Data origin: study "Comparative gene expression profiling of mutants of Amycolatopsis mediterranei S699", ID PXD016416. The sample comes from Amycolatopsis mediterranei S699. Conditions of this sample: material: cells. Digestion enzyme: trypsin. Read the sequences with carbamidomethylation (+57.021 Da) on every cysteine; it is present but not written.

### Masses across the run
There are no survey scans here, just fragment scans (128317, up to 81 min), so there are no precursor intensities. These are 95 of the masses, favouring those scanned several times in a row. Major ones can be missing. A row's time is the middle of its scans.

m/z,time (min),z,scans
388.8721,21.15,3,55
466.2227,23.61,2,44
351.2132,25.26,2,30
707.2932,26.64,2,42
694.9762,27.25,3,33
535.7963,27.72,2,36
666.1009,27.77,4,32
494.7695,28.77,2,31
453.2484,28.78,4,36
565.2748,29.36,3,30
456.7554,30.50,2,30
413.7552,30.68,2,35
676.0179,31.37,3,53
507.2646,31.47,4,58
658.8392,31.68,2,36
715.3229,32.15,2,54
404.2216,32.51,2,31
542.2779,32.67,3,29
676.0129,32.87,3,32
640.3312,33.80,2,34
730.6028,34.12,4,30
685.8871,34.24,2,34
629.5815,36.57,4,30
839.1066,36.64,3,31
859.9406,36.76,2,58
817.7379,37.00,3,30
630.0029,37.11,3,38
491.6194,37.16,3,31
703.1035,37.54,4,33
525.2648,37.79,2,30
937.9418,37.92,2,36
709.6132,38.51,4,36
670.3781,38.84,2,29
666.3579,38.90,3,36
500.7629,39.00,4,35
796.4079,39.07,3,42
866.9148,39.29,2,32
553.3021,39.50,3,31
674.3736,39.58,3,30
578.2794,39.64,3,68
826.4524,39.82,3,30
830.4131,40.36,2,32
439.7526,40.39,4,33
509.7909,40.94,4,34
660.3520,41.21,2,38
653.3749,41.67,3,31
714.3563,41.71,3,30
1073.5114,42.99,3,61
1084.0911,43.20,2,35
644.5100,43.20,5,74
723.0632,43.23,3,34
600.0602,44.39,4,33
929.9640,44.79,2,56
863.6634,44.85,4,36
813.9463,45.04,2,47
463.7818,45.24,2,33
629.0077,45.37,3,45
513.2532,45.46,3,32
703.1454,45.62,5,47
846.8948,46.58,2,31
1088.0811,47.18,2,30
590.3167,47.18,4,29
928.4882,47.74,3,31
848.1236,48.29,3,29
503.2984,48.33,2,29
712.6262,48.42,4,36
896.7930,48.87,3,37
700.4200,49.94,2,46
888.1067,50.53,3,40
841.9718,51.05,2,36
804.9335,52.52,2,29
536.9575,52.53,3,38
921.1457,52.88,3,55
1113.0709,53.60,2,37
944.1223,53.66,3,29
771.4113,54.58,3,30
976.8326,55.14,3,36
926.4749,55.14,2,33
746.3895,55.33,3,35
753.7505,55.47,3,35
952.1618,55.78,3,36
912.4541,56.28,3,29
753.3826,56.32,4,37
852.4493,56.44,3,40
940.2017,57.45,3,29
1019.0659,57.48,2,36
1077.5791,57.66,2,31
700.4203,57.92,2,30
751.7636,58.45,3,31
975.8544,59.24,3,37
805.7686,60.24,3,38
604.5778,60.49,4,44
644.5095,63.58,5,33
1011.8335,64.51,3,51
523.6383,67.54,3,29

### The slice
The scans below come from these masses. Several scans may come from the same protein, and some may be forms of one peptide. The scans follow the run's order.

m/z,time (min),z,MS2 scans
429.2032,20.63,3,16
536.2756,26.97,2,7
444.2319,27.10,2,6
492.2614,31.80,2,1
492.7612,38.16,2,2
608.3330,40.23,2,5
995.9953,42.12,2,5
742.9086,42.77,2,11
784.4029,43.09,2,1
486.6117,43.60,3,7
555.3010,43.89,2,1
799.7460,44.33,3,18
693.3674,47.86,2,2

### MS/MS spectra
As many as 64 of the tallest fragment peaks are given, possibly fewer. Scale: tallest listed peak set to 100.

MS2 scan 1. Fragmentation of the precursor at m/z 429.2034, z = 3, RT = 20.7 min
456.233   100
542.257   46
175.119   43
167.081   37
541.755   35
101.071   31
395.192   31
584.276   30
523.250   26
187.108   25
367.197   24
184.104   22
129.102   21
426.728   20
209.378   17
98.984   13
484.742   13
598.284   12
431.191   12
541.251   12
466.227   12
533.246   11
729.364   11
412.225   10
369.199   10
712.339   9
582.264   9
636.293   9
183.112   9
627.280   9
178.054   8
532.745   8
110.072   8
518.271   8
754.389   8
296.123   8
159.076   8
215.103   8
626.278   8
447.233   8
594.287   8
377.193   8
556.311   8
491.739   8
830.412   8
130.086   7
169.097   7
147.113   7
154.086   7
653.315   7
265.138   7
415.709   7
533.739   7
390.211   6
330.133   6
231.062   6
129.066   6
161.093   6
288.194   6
Leading candidate: no peptide assigned

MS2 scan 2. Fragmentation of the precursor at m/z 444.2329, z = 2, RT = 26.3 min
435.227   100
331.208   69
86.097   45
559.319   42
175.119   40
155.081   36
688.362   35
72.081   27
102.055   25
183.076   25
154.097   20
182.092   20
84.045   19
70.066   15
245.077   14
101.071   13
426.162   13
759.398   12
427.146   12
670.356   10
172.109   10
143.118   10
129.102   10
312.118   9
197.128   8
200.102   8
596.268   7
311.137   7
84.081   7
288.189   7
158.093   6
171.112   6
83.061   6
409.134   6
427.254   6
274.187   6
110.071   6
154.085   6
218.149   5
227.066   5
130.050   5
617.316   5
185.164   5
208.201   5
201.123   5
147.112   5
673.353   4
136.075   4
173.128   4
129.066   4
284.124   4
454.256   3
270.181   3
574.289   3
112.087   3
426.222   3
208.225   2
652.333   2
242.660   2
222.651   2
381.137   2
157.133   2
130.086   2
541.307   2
Leading candidate: QAEDLGVR, confident, 99%
Source protein: UDP-N-acetylmuramate--L-alanine ligase (murC, A0A9R0P262)
What each peak is: {"immonium V": 72.081, "immonium E-H2O": 84.045, "immonium L/I": 86.097, "a1": 101.071, "immonium E": 102.055, "immonium R-NH3": 112.087, "internal-LG-CO": 143.118, "y1-NH3": 158.093, "internal-LG": 171.112, "a2": 172.109, "y1": 175.119, "b2-H2O": 182.092, "b2-NH3": 183.076, "b2": 200.102, "y4++": 222.651, "internal-ED-H2O": 227.066, "internal-ED": 245.077, "internal-LGV": 270.181, "y2": 274.187, "b3-H2O": 311.137, "b3-NH3": 312.118, "y3": 331.208, "b4-H2O": 426.162, "b4-NH3": 427.146, "precursor-H2O++": 435.227, "y5-H2O": 541.307, "y5": 559.319, "b6-H2O": 596.268, "y6-H2O": 670.356, "y6": 688.362, "y7": 759.398}

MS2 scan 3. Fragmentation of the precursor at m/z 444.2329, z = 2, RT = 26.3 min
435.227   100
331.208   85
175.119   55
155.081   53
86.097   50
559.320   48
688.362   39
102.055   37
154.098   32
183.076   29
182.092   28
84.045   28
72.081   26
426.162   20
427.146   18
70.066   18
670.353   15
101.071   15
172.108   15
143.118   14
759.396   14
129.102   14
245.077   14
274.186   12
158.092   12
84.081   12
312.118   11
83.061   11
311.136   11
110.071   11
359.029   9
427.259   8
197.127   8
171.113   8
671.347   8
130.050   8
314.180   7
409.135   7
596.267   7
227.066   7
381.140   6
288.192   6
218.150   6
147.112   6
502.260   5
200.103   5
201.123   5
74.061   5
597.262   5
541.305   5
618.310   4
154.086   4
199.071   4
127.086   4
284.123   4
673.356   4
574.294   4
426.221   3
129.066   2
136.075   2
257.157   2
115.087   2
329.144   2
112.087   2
The same precursor as scan 2 and at about the same time. Shared peaks include scan 2's b2, y1, y2, y3, y5, y6 and y7.
Leading candidate: QAEDLGVR, confident, 99%
Source protein: UDP-N-acetylmuramate--L-alanine ligase (murC, A0A9R0P262)
What each peak is: {"immonium V": 72.081, "immonium E-H2O": 84.045, "immonium L/I": 86.097, "a1": 101.071, "immonium E": 102.055, "immonium R-NH3": 112.087, "internal-LG-CO": 143.118, "y1-NH3": 158.092, "internal-LG": 171.113, "a2": 172.108, "y1": 175.119, "b2-H2O": 182.092, "b2-NH3": 183.076, "b2": 200.103, "internal-ED-H2O": 227.066, "internal-ED": 245.077, "y2-NH3": 257.157, "y2": 274.186, "b3-H2O": 311.136, "b3-NH3": 312.118, "y3-NH3": 314.180, "b3": 329.144, "y3": 331.208, "b4-H2O": 426.162, "b4-NH3": 427.146, "precursor-H2O++": 435.227, "y5-H2O": 541.305, "y5": 559.320, "b6-H2O": 596.267, "y6-H2O": 670.353, "y6": 688.362, "y7": 759.396}

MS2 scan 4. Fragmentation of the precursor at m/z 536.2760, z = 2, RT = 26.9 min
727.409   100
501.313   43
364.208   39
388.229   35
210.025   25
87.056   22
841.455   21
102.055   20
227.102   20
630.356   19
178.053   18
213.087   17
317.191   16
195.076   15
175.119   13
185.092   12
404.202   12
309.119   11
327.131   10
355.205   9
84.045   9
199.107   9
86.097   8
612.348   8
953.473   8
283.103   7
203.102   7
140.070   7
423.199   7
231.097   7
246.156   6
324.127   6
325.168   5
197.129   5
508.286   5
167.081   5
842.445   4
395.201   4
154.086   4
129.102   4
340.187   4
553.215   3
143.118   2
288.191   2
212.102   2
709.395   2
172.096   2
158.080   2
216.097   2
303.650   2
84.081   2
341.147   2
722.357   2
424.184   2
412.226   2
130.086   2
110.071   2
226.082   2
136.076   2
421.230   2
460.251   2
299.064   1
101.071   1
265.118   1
Leading candidate: ETNPELAAAR, confident, 99%
Source protein: UDP-N-acetylmuramate--L-alanine ligase (murC, A0A9R0P262)
What each peak is: {"immonium E-H2O": 84.045, "immonium L/I": 86.097, "immonium N": 87.056, "a1": 102.055, "y1": 175.119, "internal-PE-CO": 199.107, "a2": 203.102, "internal-NP": 212.102, "b2-H2O": 213.087, "internal-TN": 216.097, "internal-PE": 227.102, "b2": 231.097, "y2": 246.156, "y3": 317.191, "b3-H2O": 327.131, "internal-PEL": 340.187, "internal-NPE": 341.147, "y7-H2O++": 355.205, "y7++": 364.208, "y4": 388.229, "y8-H2O++": 412.226, "y8++": 421.230, "b4-H2O": 424.184, "y5": 501.313, "y6-H2O": 612.348, "y6": 630.356, "y7-H2O": 709.395, "y7": 727.409, "y8": 841.455}

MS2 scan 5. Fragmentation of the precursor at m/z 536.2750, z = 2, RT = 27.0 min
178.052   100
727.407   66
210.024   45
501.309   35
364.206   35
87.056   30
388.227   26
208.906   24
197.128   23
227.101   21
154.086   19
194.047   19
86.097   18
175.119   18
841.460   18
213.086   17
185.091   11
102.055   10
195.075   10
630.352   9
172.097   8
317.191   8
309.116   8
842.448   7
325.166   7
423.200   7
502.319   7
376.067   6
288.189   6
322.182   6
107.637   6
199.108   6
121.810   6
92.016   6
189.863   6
The same precursor as scan 4 and at about the same time. Recurring here: that scan's y1, y3, y4, y5, y6, y7, y7++ and y8.
Leading candidate: ETNPELAAAR, confident, 99%
Source protein: UDP-N-acetylmuramate--L-alanine ligase (murC, A0A9R0P262)
What each peak is: {"immonium L/I": 86.097, "immonium N": 87.056, "a1": 102.055, "y1": 175.119, "b2-H2O": 213.086, "y3": 317.191, "y7++": 364.206, "y4": 388.227, "y5": 501.309, "y6": 630.352, "y7": 727.407, "y8": 841.460}

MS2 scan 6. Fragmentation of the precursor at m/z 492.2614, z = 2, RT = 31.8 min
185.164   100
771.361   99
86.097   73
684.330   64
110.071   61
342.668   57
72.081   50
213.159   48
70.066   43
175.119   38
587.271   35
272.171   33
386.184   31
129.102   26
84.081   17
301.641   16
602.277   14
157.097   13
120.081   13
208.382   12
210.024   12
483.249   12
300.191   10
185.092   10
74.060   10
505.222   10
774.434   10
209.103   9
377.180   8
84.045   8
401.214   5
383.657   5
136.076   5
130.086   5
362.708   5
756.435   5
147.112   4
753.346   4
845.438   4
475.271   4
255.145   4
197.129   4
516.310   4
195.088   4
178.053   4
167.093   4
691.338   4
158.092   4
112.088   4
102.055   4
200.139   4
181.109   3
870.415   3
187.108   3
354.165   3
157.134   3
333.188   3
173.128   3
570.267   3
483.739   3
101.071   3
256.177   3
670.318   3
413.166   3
Leading candidate: LVSPGEEPR, confident, 99%
Source protein: 8-oxo-dGTP diphosphatase (RAM_41275, A0A9R0P5I3)
What each peak is: {"immonium P": 70.066, "immonium V": 72.081, "immonium E-H2O": 84.045, "immonium L/I": 86.097, "immonium E": 102.055, "immonium R-NH3": 112.088, "internal-SP-CO": 157.097, "y1-NH3": 158.092, "y1": 175.119, "internal-SP": 185.092, "a2": 185.164, "internal-VS": 187.108, "b2": 213.159, "y2-NH3": 255.145, "y2": 272.171, "b3": 300.191, "y6++": 342.668, "y7-H2O++": 377.180, "y7++": 386.184, "y3": 401.214, "internal-PGEE": 413.166, "y5": 587.271, "y6": 684.330, "y7-H2O": 753.346, "y7": 771.361}

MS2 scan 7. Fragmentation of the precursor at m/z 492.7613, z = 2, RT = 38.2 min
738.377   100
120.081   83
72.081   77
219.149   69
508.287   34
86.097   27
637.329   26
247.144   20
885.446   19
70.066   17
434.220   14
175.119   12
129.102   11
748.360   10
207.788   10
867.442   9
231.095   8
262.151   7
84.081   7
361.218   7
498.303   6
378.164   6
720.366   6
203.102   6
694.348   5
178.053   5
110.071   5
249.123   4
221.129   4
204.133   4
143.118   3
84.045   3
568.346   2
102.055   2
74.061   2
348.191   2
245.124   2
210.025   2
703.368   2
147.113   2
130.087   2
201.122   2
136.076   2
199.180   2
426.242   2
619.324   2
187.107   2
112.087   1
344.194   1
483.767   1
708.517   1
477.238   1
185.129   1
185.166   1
Leading candidate: VFTEFVSR, confident, 99%
Source protein: UDP-N-acetylmuramate--L-alanine ligase (murC, A0A9R0P262)
What each peak is: {"immonium V": 72.081, "immonium T": 74.061, "immonium E-H2O": 84.045, "immonium E": 102.055, "immonium R-NH3": 112.087, "immonium F": 120.081, "y1": 175.119, "internal-VS": 187.107, "internal-TE-CO": 203.102, "a2": 219.149, "internal-FT-CO": 221.129, "internal-TE": 231.095, "y2-NH3": 245.124, "b2": 247.144, "internal-FT": 249.123, "y2": 262.151, "y3-NH3": 344.194, "b3": 348.191, "y3": 361.218, "internal-FTE": 378.164, "y7-H2O++": 434.220, "b4": 477.238, "y4": 508.287, "y5-H2O": 619.324, "y5": 637.329, "y6-H2O": 720.366, "y6": 738.377, "y7-H2O": 867.442, "y7": 885.446}

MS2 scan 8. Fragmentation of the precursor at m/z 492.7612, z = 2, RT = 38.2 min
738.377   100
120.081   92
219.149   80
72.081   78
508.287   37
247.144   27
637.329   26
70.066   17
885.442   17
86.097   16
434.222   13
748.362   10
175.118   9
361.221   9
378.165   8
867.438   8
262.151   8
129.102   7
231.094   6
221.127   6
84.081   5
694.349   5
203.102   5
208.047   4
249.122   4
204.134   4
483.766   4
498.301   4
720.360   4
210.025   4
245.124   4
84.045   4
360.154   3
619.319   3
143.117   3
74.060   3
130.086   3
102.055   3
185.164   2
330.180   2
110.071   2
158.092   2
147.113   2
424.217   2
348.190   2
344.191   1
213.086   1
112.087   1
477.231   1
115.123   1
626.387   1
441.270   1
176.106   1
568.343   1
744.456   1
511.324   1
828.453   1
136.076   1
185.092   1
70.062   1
Same precursor as scan 7 and at about the same time. Recurring here: that scan's b4, y1, y2, y3, y4, y5, y6 and y7.
Leading candidate: VFTEFVSR, confident, 99%
Source protein: UDP-N-acetylmuramate--L-alanine ligase (murC, A0A9R0P262)
What each peak is: {"immonium V": 72.081, "immonium T": 74.060, "immonium E-H2O": 84.045, "immonium E": 102.055, "immonium R-NH3": 112.087, "immonium F": 120.081, "y1-NH3": 158.092, "y1": 175.118, "a2": 219.149, "internal-FT-CO": 221.127, "y2-NH3": 245.124, "b2": 247.144, "internal-FT": 249.122, "y2": 262.151, "b3-H2O": 330.180, "y3-NH3": 344.191, "b3": 348.190, "internal-FTE-H2O": 360.154, "y3": 361.221, "internal-FTE": 378.165, "y7-H2O++": 434.222, "b4": 477.231, "y4": 508.287, "y5-H2O": 619.319, "y5": 637.329, "y6-H2O": 720.360, "y6": 738.377, "y7-H2O": 867.438, "y7": 885.442}

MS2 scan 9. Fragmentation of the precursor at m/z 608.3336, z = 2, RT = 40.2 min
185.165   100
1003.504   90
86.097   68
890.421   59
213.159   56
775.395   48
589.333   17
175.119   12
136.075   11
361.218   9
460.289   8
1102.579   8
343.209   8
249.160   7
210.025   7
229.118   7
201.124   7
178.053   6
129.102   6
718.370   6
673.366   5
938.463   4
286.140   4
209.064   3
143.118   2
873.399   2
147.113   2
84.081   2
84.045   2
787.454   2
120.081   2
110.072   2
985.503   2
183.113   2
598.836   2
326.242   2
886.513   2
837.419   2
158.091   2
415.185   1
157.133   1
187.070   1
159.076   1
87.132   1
Leading candidate: LVLDGEEVSVR, confident, 99%
Source protein: UDP-N-acetylmuramate--L-alanine ligase (murC, A0A9R0P262)
What each peak is: {"immonium E-H2O": 84.045, "immonium L/I": 86.097, "y1-NH3": 158.091, "internal-GE-CO": 159.076, "y1": 175.119, "a2": 185.165, "internal-GE": 187.070, "internal-LD-CO": 201.124, "b2": 213.159, "internal-LD": 229.118, "internal-LDG": 286.140, "b3": 326.242, "y3-H2O": 343.209, "y3": 361.218, "internal-LDGE": 415.185, "y4": 460.289, "y5": 589.333, "y6": 718.370, "y7": 775.395, "y8-NH3": 873.399, "y8": 890.421, "y9-H2O": 985.503, "y9": 1003.504, "y10": 1102.579}

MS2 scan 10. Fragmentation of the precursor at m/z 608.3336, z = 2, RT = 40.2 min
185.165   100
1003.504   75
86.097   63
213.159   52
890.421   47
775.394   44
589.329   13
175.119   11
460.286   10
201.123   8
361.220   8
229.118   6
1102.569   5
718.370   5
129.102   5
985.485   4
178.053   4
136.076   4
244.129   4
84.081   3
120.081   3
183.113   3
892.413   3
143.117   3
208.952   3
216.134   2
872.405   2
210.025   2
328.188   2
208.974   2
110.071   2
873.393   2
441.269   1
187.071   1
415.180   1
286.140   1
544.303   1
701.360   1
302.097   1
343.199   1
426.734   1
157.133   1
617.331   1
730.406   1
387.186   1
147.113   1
Same precursor as scan 9 and at about the same time. Shared peaks include that scan's y3, y4, y5, y6, y7, y8, y9 and y10.
Leading candidate: LVLDGEEVSVR, confident, 99%
Source protein: UDP-N-acetylmuramate--L-alanine ligase (murC, A0A9R0P262)
What each peak is: {"immonium L/I": 86.097, "y1": 175.119, "a2": 185.165, "internal-GE": 187.071, "internal-LD-CO": 201.123, "b2": 213.159, "internal-LD": 229.118, "internal-LDG": 286.140, "internal-DGE": 302.097, "internal-VLD": 328.188, "y3": 361.220, "internal-LDGE": 415.180, "b4": 441.269, "y4": 460.286, "y5": 589.329, "y6": 718.370, "y7": 775.394, "y8-H2O": 872.405, "y8-NH3": 873.393, "y8": 890.421, "y9-H2O": 985.485, "y9": 1003.504, "y10": 1102.569}

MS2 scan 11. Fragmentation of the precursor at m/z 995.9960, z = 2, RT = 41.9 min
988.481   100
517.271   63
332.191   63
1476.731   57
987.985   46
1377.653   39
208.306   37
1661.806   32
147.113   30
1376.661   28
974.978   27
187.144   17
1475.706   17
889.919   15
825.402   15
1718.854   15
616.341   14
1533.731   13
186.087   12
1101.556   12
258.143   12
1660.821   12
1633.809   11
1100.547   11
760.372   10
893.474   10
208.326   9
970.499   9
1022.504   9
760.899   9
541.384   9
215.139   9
Leading candidate: not identified

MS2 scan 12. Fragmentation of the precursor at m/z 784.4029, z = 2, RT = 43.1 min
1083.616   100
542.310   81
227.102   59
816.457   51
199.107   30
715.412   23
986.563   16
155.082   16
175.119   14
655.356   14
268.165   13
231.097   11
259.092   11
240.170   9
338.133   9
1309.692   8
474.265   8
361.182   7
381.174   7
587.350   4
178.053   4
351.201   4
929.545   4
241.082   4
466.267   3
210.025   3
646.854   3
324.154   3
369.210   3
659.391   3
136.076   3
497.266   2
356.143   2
Leading candidate: EEPEPGITGALIADR, confident, 99%
Source protein: UDP-N-acetylmuramate--L-alanine ligase (murC, A0A9R0P262)
What each peak is: {"internal-PG": 155.082, "y1": 175.119, "internal-EP-CO": 199.107, "internal-EP": 227.102, "a2": 231.097, "b2-H2O": 241.082, "b2": 259.092, "internal-PGI": 268.165, "internal-PEP": 324.154, "b3-H2O": 338.133, "b3": 356.143, "y3": 361.182, "internal-PGIT": 369.210, "internal-PEPG": 381.174, "y4": 474.265, "y11++": 542.310, "y5": 587.350, "y13++": 655.356, "y7": 715.412, "y8": 816.457, "y9": 929.545, "y10": 986.563, "y11": 1083.616}

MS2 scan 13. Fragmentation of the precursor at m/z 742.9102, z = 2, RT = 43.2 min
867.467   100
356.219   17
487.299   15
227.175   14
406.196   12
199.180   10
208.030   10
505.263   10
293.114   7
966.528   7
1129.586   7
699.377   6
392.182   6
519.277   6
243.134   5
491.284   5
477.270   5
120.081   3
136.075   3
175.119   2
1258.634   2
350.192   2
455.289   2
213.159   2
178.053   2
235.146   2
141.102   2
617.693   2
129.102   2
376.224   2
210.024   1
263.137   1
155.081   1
Leading candidate: ILEYVPAPDGGVVR, confident, 99%
Source protein: UDP-N-acetylmuramate--L-alanine ligase (murC, A0A9R0P262)
What each peak is: {"immonium Y": 136.075, "y1": 175.119, "a2": 199.180, "b2": 227.175, "internal-YV-CO": 235.146, "internal-LE": 243.134, "internal-YV": 263.137, "internal-EY": 293.114, "y7++": 350.192, "b3": 356.219, "internal-EYV": 392.182, "internal-LEY": 406.196, "y5": 487.299, "a4": 491.284, "internal-LEYV": 505.263, "b4": 519.277, "y7": 699.377, "y9": 867.467, "y10": 966.528, "y11": 1129.586, "y12": 1258.634}

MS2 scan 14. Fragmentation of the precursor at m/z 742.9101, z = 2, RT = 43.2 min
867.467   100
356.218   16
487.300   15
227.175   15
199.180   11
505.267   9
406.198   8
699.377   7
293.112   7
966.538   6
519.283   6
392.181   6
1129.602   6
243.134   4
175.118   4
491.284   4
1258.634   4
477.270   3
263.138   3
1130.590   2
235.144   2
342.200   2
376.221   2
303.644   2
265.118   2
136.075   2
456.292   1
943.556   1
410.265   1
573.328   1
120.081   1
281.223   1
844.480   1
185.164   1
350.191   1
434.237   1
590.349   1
The same precursor as scan 13 and at about the same time. The peaks in common include that scan's y1, y5, y7, y7++, y9, y10, y11 and y12.
Leading candidate: ILEYVPAPDGGVVR, confident, 99%
Source protein: UDP-N-acetylmuramate--L-alanine ligase (murC, A0A9R0P262)
What each peak is: {"immonium Y": 136.075, "y1": 175.118, "a2": 199.180, "b2": 227.175, "internal-YV-CO": 235.144, "internal-LE": 243.134, "internal-YV": 263.138, "internal-EY-CO": 265.118, "internal-EY": 293.112, "y7++": 350.191, "b3": 356.218, "internal-EYV": 392.181, "internal-LEY": 406.198, "y9++": 434.237, "y5": 487.300, "a4": 491.284, "internal-LEYV": 505.267, "b4": 519.283, "y7": 699.377, "y9": 867.467, "y10": 966.538, "y11": 1129.602, "y12": 1258.634}

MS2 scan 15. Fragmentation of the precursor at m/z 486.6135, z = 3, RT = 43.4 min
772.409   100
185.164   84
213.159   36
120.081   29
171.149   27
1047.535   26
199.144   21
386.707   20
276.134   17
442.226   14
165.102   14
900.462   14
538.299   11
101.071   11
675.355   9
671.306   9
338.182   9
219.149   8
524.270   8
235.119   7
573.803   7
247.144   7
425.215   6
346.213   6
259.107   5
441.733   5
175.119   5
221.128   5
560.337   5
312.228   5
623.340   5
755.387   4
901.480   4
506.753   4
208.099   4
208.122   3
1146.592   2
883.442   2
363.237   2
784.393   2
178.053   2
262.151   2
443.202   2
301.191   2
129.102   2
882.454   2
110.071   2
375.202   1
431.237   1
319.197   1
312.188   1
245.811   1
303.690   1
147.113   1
Leading candidate: VIVVFQPHLYSR, confident, 99%
Source protein: UDP-N-acetylmuramate--L-alanine ligase (murC, A0A9R0P262)
What each peak is: {"immonium Q": 101.071, "immonium H": 110.071, "immonium F": 120.081, "internal-VV-CO": 171.149, "y1": 175.119, "a2": 185.164, "internal-VV": 199.144, "b2": 213.159, "internal-VF-CO": 219.149, "internal-PH": 235.119, "internal-VF": 247.144, "y2": 262.151, "internal-FQ": 276.134, "b3": 312.228, "y5++": 338.182, "internal-VVF": 346.213, "internal-VFQ": 375.202, "y6++": 386.707, "y3": 425.215, "y7-H2O++": 441.733, "y7-NH3++": 442.226, "y8++": 524.270, "y4": 538.299, "y9++": 573.803, "y10++": 623.340, "y5": 675.355, "y6-NH3": 755.387, "y6": 772.409, "y7-H2O": 882.454, "y7-NH3": 883.442, "y7": 900.462, "y8": 1047.535, "y9": 1146.592}

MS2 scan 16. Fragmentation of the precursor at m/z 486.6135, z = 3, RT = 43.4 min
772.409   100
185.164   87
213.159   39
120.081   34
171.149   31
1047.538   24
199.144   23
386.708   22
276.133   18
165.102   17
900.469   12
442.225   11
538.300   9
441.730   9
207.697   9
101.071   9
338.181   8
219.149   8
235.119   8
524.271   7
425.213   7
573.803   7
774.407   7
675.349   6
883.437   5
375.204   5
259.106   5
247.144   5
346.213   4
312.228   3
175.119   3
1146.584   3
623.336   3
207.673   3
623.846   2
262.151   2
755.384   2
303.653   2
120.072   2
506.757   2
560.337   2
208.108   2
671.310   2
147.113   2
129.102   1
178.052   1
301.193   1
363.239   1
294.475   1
The same precursor as scan 15 and at about the same time. Recurring here: that scan's y5++, y6, y6++, y7, y8, y8++, y9++ and y10++.
Leading candidate: VIVVFQPHLYSR, confident, 99%
Source protein: UDP-N-acetylmuramate--L-alanine ligase (murC, A0A9R0P262)
What each peak is: {"immonium Q": 101.071, "immonium F": 120.081, "internal-VV-CO": 171.149, "y1": 175.119, "a2": 185.164, "internal-VV": 199.144, "b2": 213.159, "internal-VF-CO": 219.149, "internal-PH": 235.119, "internal-VF": 247.144, "y2": 262.151, "internal-FQ": 276.133, "b3": 312.228, "y5++": 338.181, "internal-VVF": 346.213, "internal-VFQ": 375.204, "y6++": 386.708, "y3": 425.213, "y7-H2O++": 441.730, "y7-NH3++": 442.225, "y8++": 524.271, "y4": 538.300, "y9++": 573.803, "y10++": 623.336, "y5": 675.349, "y6-NH3": 755.384, "y6": 772.409, "y7-NH3": 883.437, "y7": 900.469, "y8": 1047.538}

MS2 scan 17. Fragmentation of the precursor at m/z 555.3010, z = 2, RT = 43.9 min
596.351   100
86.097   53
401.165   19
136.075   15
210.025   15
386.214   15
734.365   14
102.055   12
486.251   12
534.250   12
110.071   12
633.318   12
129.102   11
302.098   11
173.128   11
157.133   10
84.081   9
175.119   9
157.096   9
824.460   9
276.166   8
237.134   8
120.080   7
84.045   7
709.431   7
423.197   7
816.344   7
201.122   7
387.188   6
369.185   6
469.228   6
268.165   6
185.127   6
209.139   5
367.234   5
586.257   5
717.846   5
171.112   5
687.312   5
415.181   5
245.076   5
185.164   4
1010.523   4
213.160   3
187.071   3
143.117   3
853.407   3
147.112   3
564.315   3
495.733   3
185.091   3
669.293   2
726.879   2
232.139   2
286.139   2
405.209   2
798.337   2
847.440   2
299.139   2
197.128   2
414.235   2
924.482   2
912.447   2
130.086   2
Leading candidate: VGEDIPLPGGR, confident, 99%
Source protein: 8-oxo-dGTP diphosphatase (RAM_41275, A0A9R0P5I3)
What each peak is: {"immonium E-H2O": 84.045, "immonium L/I": 86.097, "immonium E": 102.055, "a2": 129.102, "b2": 157.096, "y1": 175.119, "internal-GE": 187.071, "y2": 232.139, "internal-ED": 245.076, "internal-LPG": 268.165, "b3": 286.139, "internal-GED": 302.098, "y4-NH3": 369.185, "y4": 386.214, "b4": 401.165, "internal-GEDI": 415.181, "y6": 596.351, "y7": 709.431, "y8": 824.460, "y10": 1010.523}

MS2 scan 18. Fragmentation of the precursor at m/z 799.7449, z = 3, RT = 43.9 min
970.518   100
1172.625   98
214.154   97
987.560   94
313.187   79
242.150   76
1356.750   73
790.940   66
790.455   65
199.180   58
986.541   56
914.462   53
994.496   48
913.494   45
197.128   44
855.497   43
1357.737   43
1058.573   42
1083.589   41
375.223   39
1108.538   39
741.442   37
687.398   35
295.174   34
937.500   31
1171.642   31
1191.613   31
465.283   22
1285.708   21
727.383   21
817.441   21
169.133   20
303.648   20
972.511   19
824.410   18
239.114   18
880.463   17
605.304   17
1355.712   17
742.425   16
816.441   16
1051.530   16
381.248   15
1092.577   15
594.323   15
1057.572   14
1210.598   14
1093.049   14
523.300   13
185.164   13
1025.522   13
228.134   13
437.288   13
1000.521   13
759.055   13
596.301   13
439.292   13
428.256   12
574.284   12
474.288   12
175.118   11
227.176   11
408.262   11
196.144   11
Leading candidate: not identified

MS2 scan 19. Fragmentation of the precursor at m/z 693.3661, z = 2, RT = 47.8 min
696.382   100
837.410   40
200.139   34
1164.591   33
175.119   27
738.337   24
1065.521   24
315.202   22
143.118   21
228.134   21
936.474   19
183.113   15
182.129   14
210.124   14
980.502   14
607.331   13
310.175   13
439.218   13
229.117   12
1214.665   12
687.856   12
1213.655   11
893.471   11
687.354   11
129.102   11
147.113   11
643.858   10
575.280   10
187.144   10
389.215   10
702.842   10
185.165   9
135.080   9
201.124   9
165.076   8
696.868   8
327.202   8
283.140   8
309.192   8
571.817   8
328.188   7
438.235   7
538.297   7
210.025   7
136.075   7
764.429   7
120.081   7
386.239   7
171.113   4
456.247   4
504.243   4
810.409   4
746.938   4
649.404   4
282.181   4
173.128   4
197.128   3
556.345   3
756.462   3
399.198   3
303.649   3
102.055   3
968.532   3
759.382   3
Leading candidate: no reliable match

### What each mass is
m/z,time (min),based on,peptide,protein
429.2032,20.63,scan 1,unknown,-
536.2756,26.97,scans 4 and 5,ETNPELAAAR,murC
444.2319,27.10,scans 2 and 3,QAEDLGVR,murC
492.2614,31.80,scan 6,LVSPGEEPR,8-oxo-dGTP diphosphatase (A0A9R0P5I3)
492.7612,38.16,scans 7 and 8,VFTEFVSR,murC
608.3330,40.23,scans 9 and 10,LVLDGEEVSVR,murC
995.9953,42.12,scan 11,unknown,-
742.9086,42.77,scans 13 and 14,ILEYVPAPDGGVVR,murC
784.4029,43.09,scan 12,EEPEPGITGALIADR,murC
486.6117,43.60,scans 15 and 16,VIVVFQPHLYSR,murC
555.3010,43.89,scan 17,VGEDIPLPGGR,8-oxo-dGTP diphosphatase (A0A9R0P5I3)
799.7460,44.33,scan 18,unknown,-
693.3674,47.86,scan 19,unknown,-

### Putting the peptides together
- Scans 2, 3, 4, 5, 7, 8, 9, 10, 12, 13, 14, 15 and 16: 7 peptides of UDP-N-acetylmuramate--L-alanine ligase (murC, A0A9R0P262). These scans cover residues 83-92, 205-212, 234-241, 257-281, 362-373 and 401-415 of its 465 residues.
- Scans 6 and 17: 2 peptides of 8-oxo-dGTP diphosphatase (RAM_41275, A0A9R0P5I3). These scans cover residues 66-76 and 85-93 of its 135 residues.